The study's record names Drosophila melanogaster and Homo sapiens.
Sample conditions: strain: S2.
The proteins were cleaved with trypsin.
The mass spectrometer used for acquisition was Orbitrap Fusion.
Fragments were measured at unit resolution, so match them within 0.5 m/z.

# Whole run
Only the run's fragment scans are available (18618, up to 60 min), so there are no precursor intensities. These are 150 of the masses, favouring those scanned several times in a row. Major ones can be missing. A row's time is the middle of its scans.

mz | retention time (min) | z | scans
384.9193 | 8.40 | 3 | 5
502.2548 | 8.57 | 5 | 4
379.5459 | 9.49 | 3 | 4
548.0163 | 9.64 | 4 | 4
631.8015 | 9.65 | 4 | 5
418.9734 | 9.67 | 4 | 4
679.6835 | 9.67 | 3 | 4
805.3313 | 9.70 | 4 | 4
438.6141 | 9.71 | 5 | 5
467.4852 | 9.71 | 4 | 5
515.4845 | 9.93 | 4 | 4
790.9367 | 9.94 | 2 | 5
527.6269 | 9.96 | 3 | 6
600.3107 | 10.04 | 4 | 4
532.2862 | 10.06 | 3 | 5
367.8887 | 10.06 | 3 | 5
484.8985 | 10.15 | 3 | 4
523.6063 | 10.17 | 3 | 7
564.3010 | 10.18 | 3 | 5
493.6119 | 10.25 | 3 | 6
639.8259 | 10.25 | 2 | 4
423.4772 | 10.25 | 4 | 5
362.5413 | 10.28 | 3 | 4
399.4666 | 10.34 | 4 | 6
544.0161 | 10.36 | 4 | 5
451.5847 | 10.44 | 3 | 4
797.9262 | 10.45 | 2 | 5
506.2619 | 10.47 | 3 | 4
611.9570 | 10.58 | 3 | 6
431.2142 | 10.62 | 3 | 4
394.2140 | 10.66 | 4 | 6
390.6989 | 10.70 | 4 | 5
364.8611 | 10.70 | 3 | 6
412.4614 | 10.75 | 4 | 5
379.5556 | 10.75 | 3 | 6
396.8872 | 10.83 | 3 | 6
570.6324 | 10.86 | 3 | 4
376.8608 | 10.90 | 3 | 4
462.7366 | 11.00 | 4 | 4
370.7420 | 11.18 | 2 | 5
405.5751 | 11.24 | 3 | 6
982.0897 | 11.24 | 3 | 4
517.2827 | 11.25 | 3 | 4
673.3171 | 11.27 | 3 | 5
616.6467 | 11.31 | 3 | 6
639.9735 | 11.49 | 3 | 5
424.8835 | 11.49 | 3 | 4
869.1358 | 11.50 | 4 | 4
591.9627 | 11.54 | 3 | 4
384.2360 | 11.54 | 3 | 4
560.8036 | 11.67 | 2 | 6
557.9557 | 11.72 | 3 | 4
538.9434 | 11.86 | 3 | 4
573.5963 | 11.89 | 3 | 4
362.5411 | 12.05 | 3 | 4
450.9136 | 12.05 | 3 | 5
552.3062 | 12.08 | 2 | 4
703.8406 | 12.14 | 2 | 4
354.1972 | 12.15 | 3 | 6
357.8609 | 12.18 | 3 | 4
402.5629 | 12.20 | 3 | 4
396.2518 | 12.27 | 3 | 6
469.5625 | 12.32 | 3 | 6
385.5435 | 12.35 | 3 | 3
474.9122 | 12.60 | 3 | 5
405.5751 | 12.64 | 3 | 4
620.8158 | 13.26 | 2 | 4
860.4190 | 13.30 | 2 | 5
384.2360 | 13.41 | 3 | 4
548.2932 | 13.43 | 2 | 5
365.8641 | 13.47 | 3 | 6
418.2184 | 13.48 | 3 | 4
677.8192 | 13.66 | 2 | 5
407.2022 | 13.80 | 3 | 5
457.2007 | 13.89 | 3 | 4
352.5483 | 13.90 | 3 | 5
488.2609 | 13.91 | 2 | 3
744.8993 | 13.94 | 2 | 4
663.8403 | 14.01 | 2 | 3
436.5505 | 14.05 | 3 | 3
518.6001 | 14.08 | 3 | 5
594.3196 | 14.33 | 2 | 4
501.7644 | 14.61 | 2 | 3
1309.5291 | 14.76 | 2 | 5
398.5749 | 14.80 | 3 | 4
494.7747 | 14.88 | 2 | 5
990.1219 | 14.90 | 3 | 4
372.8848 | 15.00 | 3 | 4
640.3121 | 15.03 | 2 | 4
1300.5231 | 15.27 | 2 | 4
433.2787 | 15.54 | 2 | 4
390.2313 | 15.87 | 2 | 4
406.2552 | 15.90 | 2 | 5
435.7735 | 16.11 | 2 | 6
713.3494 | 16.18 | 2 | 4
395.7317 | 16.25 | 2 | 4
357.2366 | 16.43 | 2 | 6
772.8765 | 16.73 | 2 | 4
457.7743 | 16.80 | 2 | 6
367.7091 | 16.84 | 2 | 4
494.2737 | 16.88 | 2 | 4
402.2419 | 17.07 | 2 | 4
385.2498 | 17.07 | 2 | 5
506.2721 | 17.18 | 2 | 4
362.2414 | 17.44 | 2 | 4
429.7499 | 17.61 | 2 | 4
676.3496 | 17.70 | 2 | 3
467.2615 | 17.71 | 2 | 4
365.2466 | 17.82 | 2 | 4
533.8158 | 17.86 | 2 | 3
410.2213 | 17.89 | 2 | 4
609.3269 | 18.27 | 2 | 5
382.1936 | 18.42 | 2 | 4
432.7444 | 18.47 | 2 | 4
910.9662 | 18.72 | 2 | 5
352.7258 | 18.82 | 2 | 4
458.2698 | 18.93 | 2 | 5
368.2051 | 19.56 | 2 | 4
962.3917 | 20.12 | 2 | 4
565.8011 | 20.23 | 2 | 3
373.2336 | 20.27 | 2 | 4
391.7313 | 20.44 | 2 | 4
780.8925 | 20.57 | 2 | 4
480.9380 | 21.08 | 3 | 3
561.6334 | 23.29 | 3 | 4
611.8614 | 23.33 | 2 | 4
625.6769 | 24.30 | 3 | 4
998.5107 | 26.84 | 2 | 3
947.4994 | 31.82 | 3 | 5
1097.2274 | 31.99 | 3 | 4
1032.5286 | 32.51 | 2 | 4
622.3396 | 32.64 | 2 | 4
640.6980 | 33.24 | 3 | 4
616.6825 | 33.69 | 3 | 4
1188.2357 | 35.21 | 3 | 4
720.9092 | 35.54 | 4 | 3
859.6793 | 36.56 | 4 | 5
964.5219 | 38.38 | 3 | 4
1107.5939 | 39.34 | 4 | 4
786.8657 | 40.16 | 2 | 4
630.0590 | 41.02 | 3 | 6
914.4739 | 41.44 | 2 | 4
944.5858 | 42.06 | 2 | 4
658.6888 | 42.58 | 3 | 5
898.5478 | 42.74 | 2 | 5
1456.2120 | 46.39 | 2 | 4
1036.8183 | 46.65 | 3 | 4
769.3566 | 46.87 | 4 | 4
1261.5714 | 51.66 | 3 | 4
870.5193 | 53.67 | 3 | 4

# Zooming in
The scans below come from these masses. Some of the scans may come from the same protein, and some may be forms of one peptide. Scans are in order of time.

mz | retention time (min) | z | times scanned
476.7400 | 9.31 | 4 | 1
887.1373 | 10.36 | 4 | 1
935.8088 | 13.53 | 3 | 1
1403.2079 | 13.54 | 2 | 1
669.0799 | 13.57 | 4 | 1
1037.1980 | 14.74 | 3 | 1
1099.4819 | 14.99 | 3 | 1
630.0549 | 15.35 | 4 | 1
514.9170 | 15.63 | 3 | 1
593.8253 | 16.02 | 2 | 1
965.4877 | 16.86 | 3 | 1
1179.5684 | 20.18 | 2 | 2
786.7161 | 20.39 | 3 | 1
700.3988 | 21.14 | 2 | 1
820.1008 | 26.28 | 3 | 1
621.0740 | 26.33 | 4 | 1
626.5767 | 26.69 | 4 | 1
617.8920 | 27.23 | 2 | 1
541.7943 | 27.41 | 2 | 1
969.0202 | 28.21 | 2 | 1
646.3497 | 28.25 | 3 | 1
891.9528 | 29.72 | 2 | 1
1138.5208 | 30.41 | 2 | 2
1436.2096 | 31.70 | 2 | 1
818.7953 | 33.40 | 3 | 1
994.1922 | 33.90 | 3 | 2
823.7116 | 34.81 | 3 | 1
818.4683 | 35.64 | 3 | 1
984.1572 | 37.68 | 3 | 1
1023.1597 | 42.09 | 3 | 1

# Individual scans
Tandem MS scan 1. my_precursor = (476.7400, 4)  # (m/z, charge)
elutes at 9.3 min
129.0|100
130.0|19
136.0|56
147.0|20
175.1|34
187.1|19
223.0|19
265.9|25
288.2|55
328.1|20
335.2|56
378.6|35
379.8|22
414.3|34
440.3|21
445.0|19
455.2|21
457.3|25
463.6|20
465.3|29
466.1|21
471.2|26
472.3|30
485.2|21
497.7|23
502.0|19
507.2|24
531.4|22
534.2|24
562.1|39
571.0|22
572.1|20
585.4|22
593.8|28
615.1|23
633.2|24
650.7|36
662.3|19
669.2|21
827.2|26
Peaks accounted for: 175.1 -> y1 +R, 457.3 -> y4 +GKP, 669.2 -> y6 +PD, 335.2 -> y6(2+), 378.6 -> y7(2+) +S, 827.2 -> y8 +A, 414.3 -> y8(2+), 463.6 -> y9(2+) +V, 507.2 -> y10(2+) +S, 562.1 -> b6, 633.2 -> b7 +A, 472.3 -> precursor-18(4+)
Peptide call: KGSTSTAEESVASPDGKPR
Reliability: very high
Source protein: Protein immune deficiency (imd, Q7K4Z4)

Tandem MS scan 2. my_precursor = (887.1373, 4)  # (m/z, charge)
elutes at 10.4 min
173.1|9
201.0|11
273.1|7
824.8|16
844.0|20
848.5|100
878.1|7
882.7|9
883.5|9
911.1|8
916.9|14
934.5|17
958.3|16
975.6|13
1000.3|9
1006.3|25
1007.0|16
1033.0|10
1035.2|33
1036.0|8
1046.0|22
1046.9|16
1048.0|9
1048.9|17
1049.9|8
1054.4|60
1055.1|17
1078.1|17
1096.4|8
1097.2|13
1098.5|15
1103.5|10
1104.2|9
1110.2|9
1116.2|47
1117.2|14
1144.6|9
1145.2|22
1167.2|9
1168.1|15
Peaks accounted for: 916.9 -> y19(2+), 1046.0 -> y22(2+) +GNS, 1103.5 -> y23(2+) +N(deam), 934.5 -> y30(3+), 958.3 -> y31(3+) +A, 1006.3 -> y33(3+) +GS, 1035.2 -> y34(3+) +S, 1054.4 -> y35(3+) +G, 1078.1 -> y36(3+) +A, 1116.2 -> y38(3+) +GG, 201.0 -> b2 +LS, 848.5 -> b21-18(2+), 173.1 -> a2, 882.7 -> precursor-18(4+)
Peptide call: LSGGAGSGSAGSGHEGAN(deam)GNSGGAGSNTTNSGGESPRPMR
Reliability: moderate
Source protein: Protein enabled (ena, Q8T4F7), if the peptide is right

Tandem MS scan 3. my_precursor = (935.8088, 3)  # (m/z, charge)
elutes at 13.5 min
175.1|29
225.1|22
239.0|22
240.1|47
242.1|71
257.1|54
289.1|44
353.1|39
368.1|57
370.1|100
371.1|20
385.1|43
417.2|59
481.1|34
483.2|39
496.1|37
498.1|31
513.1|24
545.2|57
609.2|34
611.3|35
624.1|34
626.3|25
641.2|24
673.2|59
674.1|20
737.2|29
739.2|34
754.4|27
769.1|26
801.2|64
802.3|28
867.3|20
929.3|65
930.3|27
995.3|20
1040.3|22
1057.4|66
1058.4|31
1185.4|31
Peaks accounted for: 175.1 -> y1 +R, 289.1 -> y2 +N, 417.2 -> y3 +Q, 545.2 -> y4 +Q, 673.2 -> y5 +Q, 801.2 -> y6 +Q, 929.3 -> y7 +Q, 1057.4 -> y8 +Q, 1185.4 -> y9 +Q, 242.1 -> b2 +LQ, 370.1 -> b3 +Q, 483.2 -> b4 +L, 611.3 -> b5 +Q, 739.2 -> b6 +Q, 867.3 -> b7 +Q, 995.3 -> b8 +Q, 626.3 -> b10(2+) +QQ, 754.4 -> b12(2+) +QQ, 1040.3 -> y8-17, 225.1 -> b2-17, 353.1 -> b3-17, 371.1 -> b3+i, 674.1 -> y5+i, 802.3 -> y6+i, 930.3 -> y7+i, 1058.4 -> y8+i
Peptide call: LQQLQQQQQQQQLQQQQQQQNR
Reliability: very high
Source protein: non-specific serine/threonine protein kinase (msn, Q9W002)

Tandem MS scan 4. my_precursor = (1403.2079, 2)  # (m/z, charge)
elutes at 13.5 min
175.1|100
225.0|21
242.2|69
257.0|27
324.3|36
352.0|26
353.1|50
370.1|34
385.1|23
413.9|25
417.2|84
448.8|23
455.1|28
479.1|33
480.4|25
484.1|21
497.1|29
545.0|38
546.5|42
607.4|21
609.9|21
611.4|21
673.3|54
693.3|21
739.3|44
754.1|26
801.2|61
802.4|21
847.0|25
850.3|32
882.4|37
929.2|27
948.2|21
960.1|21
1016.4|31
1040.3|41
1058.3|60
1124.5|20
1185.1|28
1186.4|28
Same neutral mass as scan 3, in a different charge state and at about the same time. Shared peaks include that scan's b5, b6, y1, y3, y4, y5, y6 and y7.
Peaks accounted for: 175.1 -> y1 +R, 417.2 -> y3 +QN, 545.0 -> y4 +Q, 673.3 -> y5 +Q, 801.2 -> y6 +Q, 929.2 -> y7 +Q, 242.2 -> b2 +LQ, 370.1 -> b3 +Q, 611.4 -> b5 +LQ, 739.3 -> b6 +Q, 225.0 -> b2-17, 352.0 -> b3-18, 353.1 -> b3-17, 850.3 -> b7-17, 455.1 -> a4, 802.4 -> y6+i
Peptide call: LQQLQQQQQQQQLQQQQQQQNR
Reliability: very high
Source protein: non-specific serine/threonine protein kinase (msn, Q9W002)

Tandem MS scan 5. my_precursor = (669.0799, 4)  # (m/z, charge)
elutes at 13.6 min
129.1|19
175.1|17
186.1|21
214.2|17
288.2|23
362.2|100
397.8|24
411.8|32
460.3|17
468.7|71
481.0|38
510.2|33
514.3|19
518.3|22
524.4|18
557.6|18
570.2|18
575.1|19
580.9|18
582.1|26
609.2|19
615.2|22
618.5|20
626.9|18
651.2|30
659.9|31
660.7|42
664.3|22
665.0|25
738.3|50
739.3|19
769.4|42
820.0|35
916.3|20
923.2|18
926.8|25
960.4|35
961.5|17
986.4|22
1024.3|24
Peaks accounted for: 175.1 -> y1 +R, 288.2 -> y2 +I, 514.3 -> y4 +PE, 615.2 -> y5 +T, 986.4 -> y9, 626.9 -> y11(2+) +HE, 481.0 -> y13(3+) +TS, 769.4 -> y14(2+) +P, 820.0 -> y15(2+) +T, 926.8 -> y17(2+) +NV, 651.2 -> y18(3+) +V, 510.2 -> b4, 609.2 -> b5 +V, 362.2 -> b6(2+) +N, 411.8 -> b7(2+) +V, 468.7 -> b8(2+) +N, 518.3 -> b9(2+) +V, 129.1 -> a1
Peptide call: RESHVNVNVTPTSHEAANDTPEIR
Reliability: very high
Source protein: non-specific serine/threonine protein kinase (msn, Q9W002)

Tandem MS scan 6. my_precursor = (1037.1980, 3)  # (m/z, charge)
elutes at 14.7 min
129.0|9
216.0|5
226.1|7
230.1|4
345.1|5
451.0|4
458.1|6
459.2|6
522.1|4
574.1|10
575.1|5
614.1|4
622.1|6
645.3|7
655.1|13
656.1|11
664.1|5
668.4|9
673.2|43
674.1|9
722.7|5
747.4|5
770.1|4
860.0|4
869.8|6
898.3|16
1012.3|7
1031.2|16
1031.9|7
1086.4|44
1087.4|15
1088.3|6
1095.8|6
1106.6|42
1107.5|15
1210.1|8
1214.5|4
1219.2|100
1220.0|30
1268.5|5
Peaks accounted for: 622.1 -> y6, 1086.4 -> y12, 1214.5 -> y13 +K, 1106.6 -> y26(2+), 1219.2 -> y29(2+) +PGA, 216.0 -> b2 +SK, 345.1 -> b3 +E, 459.2 -> b4 +N, 574.1 -> b5 +D, 673.2 -> b6 +V, 898.3 -> b9 +PGA, 869.8 -> b20(2+), 1012.3 -> b23(2+) +SAK, 129.0 -> y1-18, 747.4 -> y8-17, 1210.1 -> y29-18(2+), 655.1 -> b6-18, 1031.2 -> precursor-18(3+), 674.1 -> b6+i, 1087.4 -> y12+i
Peptide call: SKENDVPGAPGAAAAGTATASAKPGPAAATTTATK
Reliability: high
Source protein: non-specific serine/threonine protein kinase (msn, Q9W002)

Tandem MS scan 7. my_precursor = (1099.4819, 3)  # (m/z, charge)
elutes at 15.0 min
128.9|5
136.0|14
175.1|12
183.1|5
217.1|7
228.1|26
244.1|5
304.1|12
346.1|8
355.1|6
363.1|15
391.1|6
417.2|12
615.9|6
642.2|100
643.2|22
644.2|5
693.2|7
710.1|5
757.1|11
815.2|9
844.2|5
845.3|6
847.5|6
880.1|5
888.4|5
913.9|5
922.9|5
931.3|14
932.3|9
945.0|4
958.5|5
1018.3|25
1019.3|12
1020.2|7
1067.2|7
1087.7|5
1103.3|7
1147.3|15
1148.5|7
Peaks accounted for: 175.1 -> y1 +R, 304.1 -> y2 +E, 417.2 -> y3 +L, 642.2 -> y5 +PQ, 757.1 -> y6 +D, 844.2 -> y7 +S, 931.3 -> y8 +S, 1018.3 -> y9 +S, 1147.3 -> y10 +E, 128.9 -> b2 +AG, 228.1 -> b3 +V, 391.1 -> b4 +Y, 1103.3 -> b10, 922.9 -> b17-18(2+), 958.5 -> b18-18(2+), 363.1 -> a4, 845.3 -> a8, 815.2 -> b15-18(2+) or b15-17(2+), 136.0 -> immonium Y, 643.2 -> y5+i, 932.3 -> y8+i, 1019.3 -> y9+i, 1148.5 -> y10+i
Peptide call: AGVYPEKQETQENGDESASEESSSDPQLER
Reliability: very high
Source protein: Dynamin (shi, P27619)

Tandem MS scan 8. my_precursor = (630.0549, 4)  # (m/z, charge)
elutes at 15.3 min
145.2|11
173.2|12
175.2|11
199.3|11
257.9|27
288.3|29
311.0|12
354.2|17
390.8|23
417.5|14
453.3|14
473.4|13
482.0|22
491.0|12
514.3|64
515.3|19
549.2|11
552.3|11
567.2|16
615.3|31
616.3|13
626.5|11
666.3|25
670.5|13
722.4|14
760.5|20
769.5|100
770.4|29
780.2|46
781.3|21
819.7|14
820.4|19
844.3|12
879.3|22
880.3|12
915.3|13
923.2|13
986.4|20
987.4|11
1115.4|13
Relative to scan 5, the neutral mass is about 156.10 Da lighter. Shared peaks include scan 5's y1, y2, y4, y5, y9, y14(2+) and y15(2+). Moved by the same mass, divided by the ion's charge: scan 5's b4 to 354.2 (b3 here), b5 to 453.3 (b4 here), b8(2+) to 390.8 (b7(2+) here).
Peaks accounted for: 175.2 -> y1 +R, 288.3 -> y2 +I, 514.3 -> y4 +PE, 257.9 -> y4(2+), 615.3 -> y5 +T, 844.3 -> y7 +ND, 915.3 -> y8 +A, 986.4 -> y9 +A, 670.5 -> y12(2+) +SHE, 769.5 -> y14(2+) +PT, 819.7 -> y15(2+) +T, 722.4 -> y20(3+), 354.2 -> b3 +ESH, 453.3 -> b4 +V, 567.2 -> b5 +N, 666.3 -> b6 +V, 780.2 -> b7 +N, 390.8 -> b7(2+), 879.3 -> b8 +V, 491.0 -> b9(2+) +T, 760.5 -> y14-18(2+), 549.2 -> b5-18, 1115.4 -> y10 or b21(2+), 515.3 -> y4+i, 616.3 -> y5+i, 781.3 -> b7+i, 880.3 -> b8+i, 987.4 -> y9+i
Peptide call: ESHVNVNVTPTSHEAANDTPEIR
Reliability: very high
Source protein: non-specific serine/threonine protein kinase (msn, Q9W002)

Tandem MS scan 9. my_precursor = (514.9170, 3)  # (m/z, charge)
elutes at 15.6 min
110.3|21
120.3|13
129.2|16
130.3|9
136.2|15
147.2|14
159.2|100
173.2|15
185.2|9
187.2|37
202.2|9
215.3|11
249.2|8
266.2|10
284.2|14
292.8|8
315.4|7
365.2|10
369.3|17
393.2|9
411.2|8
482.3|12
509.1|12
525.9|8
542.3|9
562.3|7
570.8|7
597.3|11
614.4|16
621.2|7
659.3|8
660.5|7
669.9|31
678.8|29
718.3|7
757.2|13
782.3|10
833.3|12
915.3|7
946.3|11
Peaks accounted for: 147.2 -> y1 +K, 284.2 -> y2 +H, 562.3 -> y4 +FM, 718.3 -> y6 +GV, 833.3 -> y7 +D, 542.3 -> y9(2+) +HL, 570.8 -> y10(2+) +G, 614.4 -> y11(2+) +S, 678.8 -> y12(2+) +E, 187.2 -> b2 +SV, 597.3 -> b6, 129.2 -> y1-18, 266.2 -> y2-18, 669.9 -> y12-18(2+), 482.3 -> b10-18(2+), 621.2 -> b12-18(2+), 159.2 -> a2, 509.1 -> precursor-18(3+), 110.3 -> immonium H, 120.3 -> immonium F
Peptide call: SVESGHLDGVFMHK
Reliability: very high
Source protein: non-specific serine/threonine protein kinase (msn, Q9W002)

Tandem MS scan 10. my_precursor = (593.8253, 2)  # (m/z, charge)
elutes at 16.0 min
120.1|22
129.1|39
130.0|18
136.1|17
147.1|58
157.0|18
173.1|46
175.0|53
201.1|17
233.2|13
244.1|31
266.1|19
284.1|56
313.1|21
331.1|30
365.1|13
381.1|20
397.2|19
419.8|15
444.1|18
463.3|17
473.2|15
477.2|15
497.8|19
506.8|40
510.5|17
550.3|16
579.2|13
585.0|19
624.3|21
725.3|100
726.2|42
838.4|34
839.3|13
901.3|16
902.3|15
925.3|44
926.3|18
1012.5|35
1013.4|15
Peaks accounted for: 147.1 -> y1 +K, 284.1 -> y2 +H, 397.2 -> y3 +L, 624.3 -> y5 +NL, 313.1 -> y5(2+), 725.3 -> y6 +T, 838.4 -> y7 +I, 419.8 -> y7(2+), 925.3 -> y8 +S, 463.3 -> y8(2+), 1012.5 -> y9 +S, 506.8 -> y9(2+), 550.3 -> y10(2+) +S, 175.0 -> b2 +SS, 129.1 -> y1-18, 266.1 -> y2-18, 497.8 -> y9-18(2+), 157.0 -> b2-18, 331.1 -> b4-18, 444.1 -> b5-18, 585.0 -> precursor-18(2+), 726.2 -> y6+i, 839.3 -> y7+i, 926.3 -> y8+i, 1013.4 -> y9+i
Peptide call: SSSSITNLLHK
Reliability: very high
Source protein: non-specific serine/threonine protein kinase (msn, Q9W002)

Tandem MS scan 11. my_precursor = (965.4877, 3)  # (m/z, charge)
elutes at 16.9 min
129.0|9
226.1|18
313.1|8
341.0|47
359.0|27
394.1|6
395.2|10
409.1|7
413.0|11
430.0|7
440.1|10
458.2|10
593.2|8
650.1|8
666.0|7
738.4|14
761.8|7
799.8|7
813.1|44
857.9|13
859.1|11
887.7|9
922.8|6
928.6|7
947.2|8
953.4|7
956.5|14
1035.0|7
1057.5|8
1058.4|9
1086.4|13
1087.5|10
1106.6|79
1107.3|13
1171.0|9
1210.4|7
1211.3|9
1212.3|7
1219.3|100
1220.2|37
Against scan 6, this peptide measures about 215.13 Da lighter. The peaks in common include that scan's y12, y26(2+) and y29(2+). Moved by the same mass: that scan's b5 to 359.0 (b3 here), b6 to 458.2 (b4 here).
Peaks accounted for: 1086.4 -> y12, 887.7 -> y20(2+), 1058.4 -> y25(2+), 1106.6 -> y26(2+) +P, 738.4 -> y26(3+), 1171.0 -> y28(2+) +GA, 1219.3 -> y29(2+) +P, 813.1 -> y29(3+), 359.0 -> b3 +END, 458.2 -> b4 +V, 953.4 -> b22(2+), 129.0 -> y1-18, 226.1 -> b2-18, 341.0 -> b3-18, 440.1 -> b4-18, 430.0 -> a4, 1087.5 -> y12+i
Peptide call: ENDVPGAPGAAAAGTATASAKPGPAAATTTATK
Reliability: high
Source protein: non-specific serine/threonine protein kinase (msn, Q9W002)

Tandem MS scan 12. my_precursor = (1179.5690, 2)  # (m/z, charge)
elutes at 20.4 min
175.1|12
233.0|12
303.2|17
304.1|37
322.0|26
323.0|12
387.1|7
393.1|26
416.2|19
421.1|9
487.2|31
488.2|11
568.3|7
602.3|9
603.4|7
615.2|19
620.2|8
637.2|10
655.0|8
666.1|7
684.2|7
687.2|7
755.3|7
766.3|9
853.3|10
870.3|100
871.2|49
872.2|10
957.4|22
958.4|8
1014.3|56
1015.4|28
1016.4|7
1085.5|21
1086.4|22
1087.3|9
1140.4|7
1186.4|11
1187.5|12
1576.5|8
Peaks accounted for: 175.1 -> y1 +R, 303.2 -> y2 +Q, 416.2 -> y3 +L, 487.2 -> y4 +A, 615.2 -> y5 +Q, 957.4 -> y9, 1014.3 -> y10 +G, 1186.4 -> y12 +TA, 666.1 -> y14(2+) +GS, 322.0 -> b3 +YSA, 421.1 -> b4 +V, 568.3 -> b5 +F, 655.0 -> b6 +S, 233.0 -> b2-18, 304.1 -> b3-18, 393.1 -> a4, 684.2 -> a7, 637.2 -> b6-18 or y13(2+), 853.3 -> y8-17 or b9-17, 870.3 -> b9 or y8, 1085.5 -> y11 or b12, 488.2 -> y4+i, 958.4 -> y9+i, 1015.4 -> y10+i
Peptide call: YSAVFSGASASGSTAGSPSAQALQR
Reliability: very high
Source protein: non-specific serine/threonine protein kinase (msn, Q9W002)

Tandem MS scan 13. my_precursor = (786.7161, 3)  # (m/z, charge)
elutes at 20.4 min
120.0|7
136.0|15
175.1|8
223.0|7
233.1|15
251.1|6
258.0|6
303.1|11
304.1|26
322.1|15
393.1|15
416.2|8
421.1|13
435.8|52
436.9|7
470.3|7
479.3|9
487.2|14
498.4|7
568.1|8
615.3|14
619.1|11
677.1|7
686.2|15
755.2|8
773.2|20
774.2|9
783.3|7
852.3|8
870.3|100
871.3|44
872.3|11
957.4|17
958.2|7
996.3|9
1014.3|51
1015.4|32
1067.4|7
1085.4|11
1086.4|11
Same neutral mass as scan 12, at another charge and at about the same time. Shared peaks include that scan's b5, y1, y2, y3, y4, y5, y9 and y10.
Peaks accounted for: 175.1 -> y1 +R, 303.1 -> y2 +Q, 416.2 -> y3 +L, 487.2 -> y4 +A, 615.3 -> y5 +Q, 686.2 -> y6 +A, 773.2 -> y7 +S, 957.4 -> y9 +SP, 479.3 -> y9(2+), 1014.3 -> y10 +G, 251.1 -> b2 +YS, 322.1 -> b3 +A, 421.1 -> b4 +V, 568.1 -> b5 +F, 783.3 -> b8 +SGA, 870.3 -> b9 +S, 233.1 -> b2-18, 304.1 -> b3-18, 223.0 -> a2, 393.1 -> a4, 435.8 -> y8(2+) or b9(2+), 1085.4 -> b12 or y11, 120.0 -> immonium F, 136.0 -> immonium Y, 774.2 -> y7+i, 871.3 -> b9+i, 958.2 -> y9+i, 1015.4 -> y10+i
Peptide call: YSAVFSGASASGSTAGSPSAQALQR
Reliability: very high
Source protein: non-specific serine/threonine protein kinase (msn, Q9W002)

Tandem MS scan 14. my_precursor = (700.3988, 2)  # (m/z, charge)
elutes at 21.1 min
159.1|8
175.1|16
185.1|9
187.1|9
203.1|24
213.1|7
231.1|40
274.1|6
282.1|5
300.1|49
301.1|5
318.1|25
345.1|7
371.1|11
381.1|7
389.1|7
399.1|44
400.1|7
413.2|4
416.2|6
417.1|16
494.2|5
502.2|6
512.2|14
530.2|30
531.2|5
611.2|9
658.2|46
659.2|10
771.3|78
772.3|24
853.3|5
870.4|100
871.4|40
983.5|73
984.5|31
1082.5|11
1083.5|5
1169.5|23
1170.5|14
Peaks accounted for: 175.1 -> y1 +R, 274.1 -> y2 +V, 345.1 -> y3 +A, 416.2 -> y4 +A, 530.2 -> y5 +N, 658.2 -> y6 +Q, 771.3 -> y7 +L, 870.4 -> y8 +V, 983.5 -> y9 +I, 1082.5 -> y10 +V, 1169.5 -> y11 +S, 231.1 -> b2 +TE, 318.1 -> b3 +S, 417.1 -> b4 +V, 213.1 -> b2-18, 300.1 -> b3-18, 611.2 -> b6-18, 203.1 -> a2, 389.1 -> a4, 502.2 -> a5, 399.1 -> b4-18 or y4-17, 512.2 -> b5-18 or y5-18, 531.2 -> y5+i, 659.2 -> y6+i, 772.3 -> y7+i, 871.4 -> y8+i, 1083.5 -> y10+i, 1170.5 -> y11+i
Peptide call: TESVIVLQNAAVR
Reliability: very high
Source protein: non-specific serine/threonine protein kinase (msn, Q9W002)

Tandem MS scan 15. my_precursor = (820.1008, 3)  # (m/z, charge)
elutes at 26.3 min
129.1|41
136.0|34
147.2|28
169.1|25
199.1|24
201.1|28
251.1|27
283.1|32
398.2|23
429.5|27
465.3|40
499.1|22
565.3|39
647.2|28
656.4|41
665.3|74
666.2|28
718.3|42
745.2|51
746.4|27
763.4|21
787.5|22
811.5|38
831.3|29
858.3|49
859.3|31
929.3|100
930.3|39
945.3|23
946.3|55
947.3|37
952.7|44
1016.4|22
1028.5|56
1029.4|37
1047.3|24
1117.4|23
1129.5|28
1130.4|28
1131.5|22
Peaks accounted for: 147.2 -> y1 +K, 647.2 -> y6, 718.3 -> y7 +A, 831.3 -> y8 +L, 946.3 -> y9 +D, 1047.3 -> y10 +T, 665.3 -> y13(2+) +PAN, 745.2 -> b6, 858.3 -> b7 +L, 429.5 -> b7(2+), 929.3 -> b8 +A, 465.3 -> b8(2+), 1028.5 -> b9 +V, 1129.5 -> b10 +T, 565.3 -> b10(2+), 251.1 -> b4-18(2+), 859.3 -> b7+i, 930.3 -> b8+i, 947.3 -> y9+i, 1029.4 -> b9+i
Peptide call: KETC(cam)LILAVTPANTDLANSDALK
Reliability: very high
Source protein: Dynamin (shi, P27619)

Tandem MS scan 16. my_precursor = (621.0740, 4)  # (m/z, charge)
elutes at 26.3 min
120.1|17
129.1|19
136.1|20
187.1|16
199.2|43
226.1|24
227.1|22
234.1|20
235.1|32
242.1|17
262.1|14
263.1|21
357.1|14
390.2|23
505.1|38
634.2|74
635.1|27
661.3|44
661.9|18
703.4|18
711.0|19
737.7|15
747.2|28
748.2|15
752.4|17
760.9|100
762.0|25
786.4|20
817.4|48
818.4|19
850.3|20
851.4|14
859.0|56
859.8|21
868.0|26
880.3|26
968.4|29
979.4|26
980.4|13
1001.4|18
Peaks accounted for: 390.2 -> y3 +QSR, 505.1 -> y4 +D, 634.2 -> y5 +E, 747.2 -> y6 +I, 703.4 -> b12(2+), 760.9 -> b13(2+) +D, 817.4 -> b14(2+) +L, 868.0 -> b15(2+) +T, 859.0 -> b15-18(2+), 234.1 -> a2, 262.1 -> y2 or b2, 120.1 -> immonium F, 635.1 -> y5+i, 748.2 -> y6+i
Peptide call: NFGELEHRPLLVDLTIEDQSR
Reliability: high
Source protein: non-specific serine/threonine protein kinase (msn, Q9W002)

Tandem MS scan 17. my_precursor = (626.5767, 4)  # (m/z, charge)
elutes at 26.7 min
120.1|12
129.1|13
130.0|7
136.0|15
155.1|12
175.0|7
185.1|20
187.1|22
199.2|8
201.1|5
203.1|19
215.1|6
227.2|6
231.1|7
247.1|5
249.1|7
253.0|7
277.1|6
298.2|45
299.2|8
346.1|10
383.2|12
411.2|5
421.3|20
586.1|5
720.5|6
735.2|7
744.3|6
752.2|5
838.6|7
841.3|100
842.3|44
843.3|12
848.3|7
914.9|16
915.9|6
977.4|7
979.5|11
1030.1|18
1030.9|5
Peaks accounted for: 914.9 -> y15(2+), 979.5 -> y16(2+) +E, 1030.1 -> y17(2+) +T, 231.1 -> b2 +VM, 346.1 -> b3 +D, 129.1 -> y1-18, 203.1 -> a2
Peptide call: VMDVTEDEEEEIKLEINVLKK
Reliability: high
Source protein: non-specific serine/threonine protein kinase (msn, Q9W002)

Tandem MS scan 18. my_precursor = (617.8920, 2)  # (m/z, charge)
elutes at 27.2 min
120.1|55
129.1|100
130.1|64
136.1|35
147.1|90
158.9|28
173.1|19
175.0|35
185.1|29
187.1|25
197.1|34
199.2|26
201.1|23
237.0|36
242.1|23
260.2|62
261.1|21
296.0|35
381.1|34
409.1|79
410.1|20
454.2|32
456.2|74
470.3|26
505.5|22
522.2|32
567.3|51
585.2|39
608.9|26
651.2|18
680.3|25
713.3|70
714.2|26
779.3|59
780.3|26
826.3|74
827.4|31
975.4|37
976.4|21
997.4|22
Peaks accounted for: 147.1 -> y1 +K, 260.2 -> y2 +I, 456.2 -> y4 +PV, 585.2 -> y5 +E, 713.3 -> y6 +K, 826.3 -> y7 +L, 470.3 -> y8(2+) +L, 296.0 -> b3 +(pyro)-QIA, 409.1 -> b4 +L, 522.2 -> b5 +L, 779.3 -> b7 +KE, 975.4 -> b9 +PV, 129.1 -> y1-18, 242.1 -> y2-18, 197.1 -> a2, 608.9 -> precursor-18(2+), 410.1 -> b4+i, 714.2 -> y6+i, 780.3 -> b7+i, 827.4 -> y7+i, 976.4 -> b9+i
Peptide call: (pyro)-QIALLKEPVIK
Reliability: very high
Source protein: Dynamin (shi, P27619)

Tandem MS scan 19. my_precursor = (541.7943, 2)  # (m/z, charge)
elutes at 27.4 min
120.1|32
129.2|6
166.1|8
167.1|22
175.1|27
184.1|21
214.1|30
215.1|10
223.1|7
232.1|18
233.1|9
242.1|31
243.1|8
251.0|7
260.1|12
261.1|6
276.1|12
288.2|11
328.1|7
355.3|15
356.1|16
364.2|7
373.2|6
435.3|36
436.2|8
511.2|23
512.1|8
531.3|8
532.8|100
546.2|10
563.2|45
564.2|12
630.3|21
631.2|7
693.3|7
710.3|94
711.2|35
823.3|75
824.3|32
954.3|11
Peaks accounted for: 175.1 -> y1 +R, 288.2 -> y2 +I, 435.3 -> y3 +F, 563.2 -> y4 +Q, 710.3 -> y5 +F, 823.3 -> y6 +I, 954.3 -> y7 +M, 260.1 -> b2 +QM, 373.2 -> b3 +I, 546.2 -> y4-17, 693.3 -> y5-17, 242.1 -> b2-18, 355.3 -> b3-18, 356.1 -> b3-17, 630.3 -> b5-18, 232.1 -> a2, 532.8 -> precursor-18(2+), 120.1 -> immonium F, 436.2 -> y3+i, 564.2 -> y4+i, 711.2 -> y5+i, 824.3 -> y6+i
Peptide call: QMIFQFIR
Reliability: very high
Source protein: Dynamin (shi, P27619)

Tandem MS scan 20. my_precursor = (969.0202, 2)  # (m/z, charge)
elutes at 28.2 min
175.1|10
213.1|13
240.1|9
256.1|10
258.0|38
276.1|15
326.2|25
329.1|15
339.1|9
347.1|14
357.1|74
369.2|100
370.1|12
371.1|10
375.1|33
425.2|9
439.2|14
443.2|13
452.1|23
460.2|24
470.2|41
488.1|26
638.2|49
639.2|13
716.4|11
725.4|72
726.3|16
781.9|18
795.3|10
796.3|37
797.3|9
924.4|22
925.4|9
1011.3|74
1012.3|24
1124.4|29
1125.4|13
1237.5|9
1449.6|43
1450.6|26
Peaks accounted for: 175.1 -> y1 +R, 369.2 -> y3 +PP, 470.2 -> y4 +T, 638.2 -> y6 +PA, 725.4 -> y7 +S, 796.3 -> y8 +A, 924.4 -> y9 +Q, 1011.3 -> y10 +S, 1124.4 -> y11 +L, 1237.5 -> y12 +L, 1449.6 -> y14 +PD, 781.9 -> y15(2+) +L, 276.1 -> b3 +TSS, 375.1 -> b4 +V, 488.1 -> b5 +L, 452.1 -> y4-18, 716.4 -> y14-18(2+), 258.0 -> b3-18, 357.1 -> b4-18, 795.3 -> b8-18, 347.1 -> a4, 460.2 -> a5, 370.1 -> y3+i, 639.2 -> y6+i, 726.3 -> y7+i, 797.3 -> y8+i, 925.4 -> y9+i, 1012.3 -> y10+i, 1125.4 -> y11+i
Peptide call: TSSVLPDLLSQASPATPPR
Reliability: very high
Source protein: non-specific serine/threonine protein kinase (msn, Q9W002)

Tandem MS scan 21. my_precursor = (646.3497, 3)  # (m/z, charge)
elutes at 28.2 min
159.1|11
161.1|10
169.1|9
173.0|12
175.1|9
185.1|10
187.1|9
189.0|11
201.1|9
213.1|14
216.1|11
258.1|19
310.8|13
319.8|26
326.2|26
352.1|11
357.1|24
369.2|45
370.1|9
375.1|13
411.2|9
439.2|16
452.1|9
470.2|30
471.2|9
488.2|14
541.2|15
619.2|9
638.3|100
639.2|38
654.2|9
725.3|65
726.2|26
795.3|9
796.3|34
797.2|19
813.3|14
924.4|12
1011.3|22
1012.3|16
Same neutral mass as scan 20, in a different charge state and at about the same time. Recurring here: scan 20's y1, y3, y4, y6, y7, y8, y9 and y10.
Peaks accounted for: 175.1 -> y1 +R, 369.2 -> y3 +PP, 185.1 -> y3(2+), 470.2 -> y4 +T, 541.2 -> y5 +A, 638.3 -> y6 +P, 319.8 -> y6(2+), 725.3 -> y7 +S, 796.3 -> y8 +A, 924.4 -> y9 +Q, 1011.3 -> y10 +S, 619.2 -> y12(2+) +LL, 189.0 -> b2 +TS, 375.1 -> b4 +SV, 488.2 -> b5 +L, 813.3 -> b8 +PDL, 352.1 -> y3-17, 452.1 -> y4-18, 258.1 -> b3-18, 357.1 -> b4-18, 795.3 -> b8-18, 161.1 -> a2, 370.1 -> y3+i, 471.2 -> y4+i, 639.2 -> y6+i, 726.2 -> y7+i, 797.2 -> y8+i, 1012.3 -> y10+i
Peptide call: TSSVLPDLLSQASPATPPR
Reliability: very high
Source protein: non-specific serine/threonine protein kinase (msn, Q9W002)

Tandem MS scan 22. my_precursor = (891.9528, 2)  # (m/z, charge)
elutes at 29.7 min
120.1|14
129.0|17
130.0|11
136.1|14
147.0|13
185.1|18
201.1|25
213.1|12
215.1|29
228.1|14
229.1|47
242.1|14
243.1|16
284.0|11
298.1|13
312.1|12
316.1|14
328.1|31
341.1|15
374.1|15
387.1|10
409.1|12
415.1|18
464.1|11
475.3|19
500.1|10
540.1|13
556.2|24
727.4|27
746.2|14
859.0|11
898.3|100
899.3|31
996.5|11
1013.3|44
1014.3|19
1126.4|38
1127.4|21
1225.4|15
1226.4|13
Peaks accounted for: 147.0 -> y1 +K, 374.1 -> y3 +NL, 475.3 -> y4 +T, 898.3 -> y7 +PYY, 1013.3 -> y8 +D, 1126.4 -> y9 +L, 1225.4 -> y10 +V, 727.4 -> y12(2+) +PM, 243.1 -> b2 +EI, 129.0 -> y1-18, 242.1 -> y2-18, 312.1 -> b3-18, 409.1 -> b4-18, 540.1 -> b5-18, 215.1 -> a2, 136.1 -> immonium Y, 899.3 -> y7+i, 1014.3 -> y8+i, 1226.4 -> y10+i
Peptide call: EISPMVLDPYYTNLK
Reliability: very high
Source protein: LD24704p (Dmel\CG16903, Q9W526)

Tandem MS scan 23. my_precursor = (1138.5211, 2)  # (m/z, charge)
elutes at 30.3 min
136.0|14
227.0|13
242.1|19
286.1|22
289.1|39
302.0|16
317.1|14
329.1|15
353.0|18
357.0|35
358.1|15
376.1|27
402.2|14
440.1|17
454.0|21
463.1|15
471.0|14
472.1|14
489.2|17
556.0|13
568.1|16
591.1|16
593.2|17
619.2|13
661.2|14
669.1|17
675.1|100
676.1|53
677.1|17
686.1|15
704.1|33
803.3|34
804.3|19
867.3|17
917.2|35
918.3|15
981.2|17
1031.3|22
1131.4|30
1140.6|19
Peaks accounted for: 675.1 -> y6, 803.3 -> y7 +K, 917.2 -> y8 +N, 1131.4 -> y10 +TL, 463.1 -> b5, 591.1 -> b6 +Q, 704.1 -> b7 +I, 867.3 -> b8 +Y, 302.0 -> y2-17, 686.1 -> b7-18, 136.0 -> immonium Y, 676.1 -> y6+i, 804.3 -> y7+i, 918.3 -> y8+i
Peptide call: GASSC(cam)QIYFMTLNKPGMANW
Reliability: high
Source protein: non-specific serine/threonine protein kinase (msn, Q9W002)

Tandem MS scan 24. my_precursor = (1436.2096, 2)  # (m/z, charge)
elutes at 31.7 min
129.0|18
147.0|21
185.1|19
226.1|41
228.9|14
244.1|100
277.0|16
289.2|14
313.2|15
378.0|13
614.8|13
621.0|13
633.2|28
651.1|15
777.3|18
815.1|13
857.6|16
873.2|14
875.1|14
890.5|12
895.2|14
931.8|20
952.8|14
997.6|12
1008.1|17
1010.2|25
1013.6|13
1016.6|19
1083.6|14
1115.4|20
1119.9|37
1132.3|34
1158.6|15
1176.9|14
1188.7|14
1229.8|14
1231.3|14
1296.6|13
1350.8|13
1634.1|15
Peaks accounted for: 147.0 -> y1 +K, 244.1 -> y2 +P, 633.2 -> y5 +IYL, 1010.2 -> y8 +VYD, 777.3 -> b8, 1132.3 -> b11 +FHA, 1231.3 -> b12 +V, 1119.9 -> b21(2+), 129.0 -> y1-18, 226.1 -> y2-18, 185.1 -> a2, 1176.9 -> y21(2+) or b22(2+)
Peptide call: VIYGSAEGFHAVDLDSAEVYDIYLPK
Reliability: high
Source protein: non-specific serine/threonine protein kinase (msn, Q9W002)

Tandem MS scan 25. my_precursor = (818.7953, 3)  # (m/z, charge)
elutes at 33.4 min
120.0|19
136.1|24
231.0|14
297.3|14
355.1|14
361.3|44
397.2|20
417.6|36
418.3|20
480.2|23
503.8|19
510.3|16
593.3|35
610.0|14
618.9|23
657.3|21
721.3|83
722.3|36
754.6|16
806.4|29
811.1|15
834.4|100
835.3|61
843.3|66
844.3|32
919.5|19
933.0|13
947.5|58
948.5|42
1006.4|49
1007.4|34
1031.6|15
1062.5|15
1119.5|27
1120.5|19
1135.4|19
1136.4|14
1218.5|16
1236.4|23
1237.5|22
Peaks accounted for: 397.2 -> y3 +HIK, 510.3 -> y4 +L, 657.3 -> y5 +F, 843.3 -> y7 +GE, 1006.4 -> y8 +Y, 503.8 -> y8(2+), 1135.4 -> y9 +E, 1236.4 -> y10 +T, 618.9 -> y10(2+), 754.6 -> y13(2+) +N(deam)GV, 811.1 -> y14(2+) +I, 480.2 -> b4, 593.3 -> b5 +L, 297.3 -> b5(2+), 721.3 -> b6 +Q, 361.3 -> b6(2+), 834.4 -> b7 +L, 417.6 -> b7(2+), 947.5 -> b8 +I, 1062.5 -> b9 +N(deam), 1119.5 -> b10 +G, 1218.5 -> b11 +V, 919.5 -> a8, 806.4 -> b14(2+) or a7, 120.0 -> immonium F, 136.1 -> immonium Y, 722.3 -> b6+i, 835.3 -> b7+i, 844.3 -> y7+i, 948.5 -> b8+i, 1007.4 -> y8+i, 1120.5 -> b10+i, 1136.4 -> y9+i, 1237.5 -> y10+i
Peptide call: RPLILQLIN(deam)GVTEYGEFLHIK
Reliability: high
Source protein: Dynamin (shi, P27619)

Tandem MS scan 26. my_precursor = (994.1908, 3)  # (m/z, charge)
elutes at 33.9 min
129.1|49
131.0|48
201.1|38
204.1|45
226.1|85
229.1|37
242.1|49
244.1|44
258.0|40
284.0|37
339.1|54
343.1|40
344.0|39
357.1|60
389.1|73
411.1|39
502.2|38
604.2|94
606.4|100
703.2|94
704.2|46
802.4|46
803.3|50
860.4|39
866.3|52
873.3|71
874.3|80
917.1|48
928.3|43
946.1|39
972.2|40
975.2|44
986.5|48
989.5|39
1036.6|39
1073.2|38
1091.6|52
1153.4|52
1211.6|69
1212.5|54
Peaks accounted for: 204.1 -> y2 +GK, 604.2 -> y7, 703.2 -> y8 +V, 802.4 -> y9 +V, 873.3 -> y10 +A, 986.5 -> y11 +I, 1211.6 -> y13 +PQ, 606.4 -> y13(2+), 975.2 -> y19(2+), 1153.4 -> y23(2+), 242.1 -> b2 +LQ, 357.1 -> b3 +D, 704.2 -> y8+i, 1212.5 -> y13+i
Peptide call: LQDAFTSLGVHMQLDLPQIAVVGGQSAGK
Reliability: high
Source protein: Dynamin (shi, P27619)

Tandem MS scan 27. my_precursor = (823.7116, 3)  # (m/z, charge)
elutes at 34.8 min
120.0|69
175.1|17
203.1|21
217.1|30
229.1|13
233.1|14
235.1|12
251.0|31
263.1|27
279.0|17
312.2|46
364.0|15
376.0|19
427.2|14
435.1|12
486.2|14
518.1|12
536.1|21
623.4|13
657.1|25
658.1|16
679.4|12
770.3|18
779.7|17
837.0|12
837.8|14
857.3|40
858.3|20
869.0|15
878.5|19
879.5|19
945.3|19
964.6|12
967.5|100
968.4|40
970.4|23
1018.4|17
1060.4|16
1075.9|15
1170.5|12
Peaks accounted for: 175.1 -> y1 +R, 312.2 -> y2 +H, 427.2 -> y3 +D, 657.1 -> y5 +MV, 770.3 -> y6 +I, 857.3 -> y7 +S, 970.4 -> y8 +L, 1170.5 -> y10 +SL, 779.7 -> y14(2+), 837.8 -> y15(2+) +D, 967.5 -> y17(2+) +PY, 1018.4 -> y18(2+) +T, 1075.9 -> y19(2+) +D, 435.1 -> b4, 536.1 -> b5 +T, 518.1 -> b5-18, 120.0 -> immonium F, 858.3 -> y7+i
Peptide call: GDFDTPYDTSAESLLSIMVDHR
Reliability: very high
Source protein: Transcriptional adapter 2A (Ada2a, Q7KSD8)

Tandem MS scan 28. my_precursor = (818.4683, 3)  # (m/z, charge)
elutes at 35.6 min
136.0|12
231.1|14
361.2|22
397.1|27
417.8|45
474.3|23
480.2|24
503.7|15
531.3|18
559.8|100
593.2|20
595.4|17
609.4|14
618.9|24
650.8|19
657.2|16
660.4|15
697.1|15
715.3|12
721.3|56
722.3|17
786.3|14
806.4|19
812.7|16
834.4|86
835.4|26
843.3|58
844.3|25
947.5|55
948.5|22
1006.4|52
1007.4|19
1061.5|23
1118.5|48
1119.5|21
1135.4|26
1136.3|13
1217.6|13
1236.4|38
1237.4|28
Relative to scan 25, this peptide measures about 0.98 Da lighter. Recurring here: that scan's y3, y5, y7, y8, y8(2+), y9, y10 and y10(2+).
Peaks accounted for: 397.1 -> y3 +HIK, 657.2 -> y5 +FL, 786.3 -> y6 +E, 843.3 -> y7 +G, 1006.4 -> y8 +Y, 503.7 -> y8(2+), 1135.4 -> y9 +E, 1236.4 -> y10 +T, 618.9 -> y10(2+), 697.1 -> y12(2+) +GV, 480.2 -> b4, 593.2 -> b5 +L, 721.3 -> b6 +Q, 361.2 -> b6(2+), 417.8 -> b7(2+) +L, 947.5 -> b8 +I, 474.3 -> b8(2+), 1061.5 -> b9 +N, 531.3 -> b9(2+), 1118.5 -> b10 +G, 559.8 -> b10(2+), 1217.6 -> b11 +V, 609.4 -> b11(2+), 650.8 -> b12-18(2+), 715.3 -> b13-18(2+), 806.4 -> a7 or b14(2+), 834.4 -> b7 or b15(2+), 812.7 -> precursor-18(3+), 136.0 -> immonium Y, 722.3 -> b6+i, 844.3 -> y7+i, 948.5 -> b8+i, 1007.4 -> y8+i, 1119.5 -> b10+i, 1136.3 -> y9+i, 1237.4 -> y10+i
Peptide call: RPLILQLINGVTEYGEFLHIK
Reliability: very high
Source protein: Dynamin (shi, P27619)

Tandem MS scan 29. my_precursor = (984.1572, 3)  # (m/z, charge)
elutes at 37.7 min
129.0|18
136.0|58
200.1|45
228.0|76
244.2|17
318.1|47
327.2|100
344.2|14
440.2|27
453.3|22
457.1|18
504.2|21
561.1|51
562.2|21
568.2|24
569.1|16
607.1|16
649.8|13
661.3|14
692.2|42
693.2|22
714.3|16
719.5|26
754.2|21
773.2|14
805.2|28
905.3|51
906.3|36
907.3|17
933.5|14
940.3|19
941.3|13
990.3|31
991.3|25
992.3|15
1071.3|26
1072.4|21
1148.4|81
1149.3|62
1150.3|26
Peaks accounted for: 318.1 -> y3 +GNK, 504.2 -> y4 +W, 561.1 -> y5 +G, 692.2 -> y6 +M, 805.2 -> y7 +I, 933.5 -> y8 +Q, 990.3 -> y9 +G, 1148.4 -> y11 +GT, 228.0 -> b2 +NI, 327.2 -> b3 +V, 440.2 -> b4 +L, 568.2 -> b5 +Q, 754.2 -> b6 +W, 1071.3 -> b9 +GEM, 129.0 -> y1-18, 719.5 -> b13-18(2+), 200.1 -> a2, 940.3 -> b8 or y18(2+), 136.0 -> immonium Y, 562.2 -> y5+i, 693.2 -> y6+i, 991.3 -> y9+i, 1072.4 -> b9+i, 1149.3 -> y11+i
Peptide call: NIVLQWGEMPTSVAYIGTGQIMGWGNK
Reliability: very high
Source protein: non-specific serine/threonine protein kinase (msn, Q9W002)

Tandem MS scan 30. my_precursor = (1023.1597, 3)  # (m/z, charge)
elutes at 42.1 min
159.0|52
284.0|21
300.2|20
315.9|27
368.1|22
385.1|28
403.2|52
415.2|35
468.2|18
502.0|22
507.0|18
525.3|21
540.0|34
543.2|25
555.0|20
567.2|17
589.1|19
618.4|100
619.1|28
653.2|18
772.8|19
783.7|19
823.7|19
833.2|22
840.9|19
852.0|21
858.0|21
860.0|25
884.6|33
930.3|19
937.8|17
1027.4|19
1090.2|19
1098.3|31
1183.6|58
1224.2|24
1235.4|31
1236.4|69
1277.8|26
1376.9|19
Peaks accounted for: 403.2 -> y3 +PMR, 540.0 -> y4 +H, 653.2 -> y5 +L, 1235.4 -> y10, 618.4 -> y10(2+), 1098.3 -> y19(2+), 1183.6 -> y21(2+) +GI, 1376.9 -> y24(2+) +WSL, 315.9 -> b3 +SDL, 502.0 -> b4 +W, 589.1 -> b5 +S, 1027.4 -> b10-17, 385.1 -> y3-18 or y6(2+), 159.0 -> immonium W
Peptide call: SDLWSLGITALEMAESQPPLC(cam)DLHPMR
Reliability: high
Source protein: non-specific serine/threonine protein kinase (msn, Q9W002)

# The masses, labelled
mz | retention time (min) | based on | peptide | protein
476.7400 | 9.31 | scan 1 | KGSTSTAEESVASPDGKPR | imd
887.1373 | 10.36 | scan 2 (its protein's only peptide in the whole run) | LSGGAGSGSAGSGHEGAN(deam)GNSGGAGSNTTNSGGESPRPMR (uncertain) | ena, if the peptide is right (rests on one peptide)
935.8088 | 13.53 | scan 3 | LQQLQQQQQQQQLQQQQQQQNR | msn
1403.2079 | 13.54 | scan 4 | LQQLQQQQQQQQLQQQQQQQNR | msn
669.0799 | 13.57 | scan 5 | RESHVNVNVTPTSHEAANDTPEIR | msn
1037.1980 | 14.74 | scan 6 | SKENDVPGAPGAAAAGTATASAKPGPAAATTTATK | msn
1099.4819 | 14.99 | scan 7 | AGVYPEKQETQENGDESASEESSSDPQLER | shi
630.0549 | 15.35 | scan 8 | ESHVNVNVTPTSHEAANDTPEIR | msn
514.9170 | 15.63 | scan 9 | SVESGHLDGVFMHK | msn
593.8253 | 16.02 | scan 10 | SSSSITNLLHK | msn
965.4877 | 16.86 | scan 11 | ENDVPGAPGAAAAGTATASAKPGPAAATTTATK | msn
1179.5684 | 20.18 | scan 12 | YSAVFSGASASGSTAGSPSAQALQR | msn
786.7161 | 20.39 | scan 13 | YSAVFSGASASGSTAGSPSAQALQR | msn
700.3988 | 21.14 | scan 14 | TESVIVLQNAAVR | msn
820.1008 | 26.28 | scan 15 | KETC(cam)LILAVTPANTDLANSDALK | shi
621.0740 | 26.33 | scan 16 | NFGELEHRPLLVDLTIEDQSR | msn
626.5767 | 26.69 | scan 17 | VMDVTEDEEEEIKLEINVLKK | msn
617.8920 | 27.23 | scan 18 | (pyro)-QIALLKEPVIK | shi
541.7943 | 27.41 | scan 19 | QMIFQFIR | shi
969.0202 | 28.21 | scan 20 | TSSVLPDLLSQASPATPPR | msn
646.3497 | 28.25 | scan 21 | TSSVLPDLLSQASPATPPR | msn
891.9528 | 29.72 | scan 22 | EISPMVLDPYYTNLK | LD24704p (Q9W526)
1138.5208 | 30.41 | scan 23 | GASSC(cam)QIYFMTLNKPGMANW | msn
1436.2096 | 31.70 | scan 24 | VIYGSAEGFHAVDLDSAEVYDIYLPK | msn
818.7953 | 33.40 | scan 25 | RPLILQLIN(deam)GVTEYGEFLHIK | shi
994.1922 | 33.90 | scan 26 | LQDAFTSLGVHMQLDLPQIAVVGGQSAGK | shi
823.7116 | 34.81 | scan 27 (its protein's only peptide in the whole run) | GDFDTPYDTSAESLLSIMVDHR | Ada2a (rests on one peptide)
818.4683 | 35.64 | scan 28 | RPLILQLINGVTEYGEFLHIK | shi
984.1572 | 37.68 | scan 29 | NIVLQWGEMPTSVAYIGTGQIMGWGNK | msn
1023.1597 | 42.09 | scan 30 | SDLWSLGITALEMAESQPPLC(cam)DLHPMR | msn

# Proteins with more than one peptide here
- Scans 3, 4, 5, 6, 8, 9, 10, 11, 12, 13, 14, 16, 17, 20, 21, 23, 24, 29 and 30: 16 peptides of non-specific serine/threonine protein kinase (msn, Q9W002). These scans cover residues 62-82, 221-247, 825-849, 868-902, 925-937, 941-962, 994-1012, 1092-1102, 1158-1181, 1328-1348, 1351-1376, 1418-1444, 1450-1463 and 1485-1504 of its 1504 residues.
- Scans 7, 15, 18, 19, 25, 26 and 28: 6 peptides of Dynamin (shi, P27619). These scans cover residues 11-39, 62-82, 153-183, 412-422 and 619-648 of its 877 residues.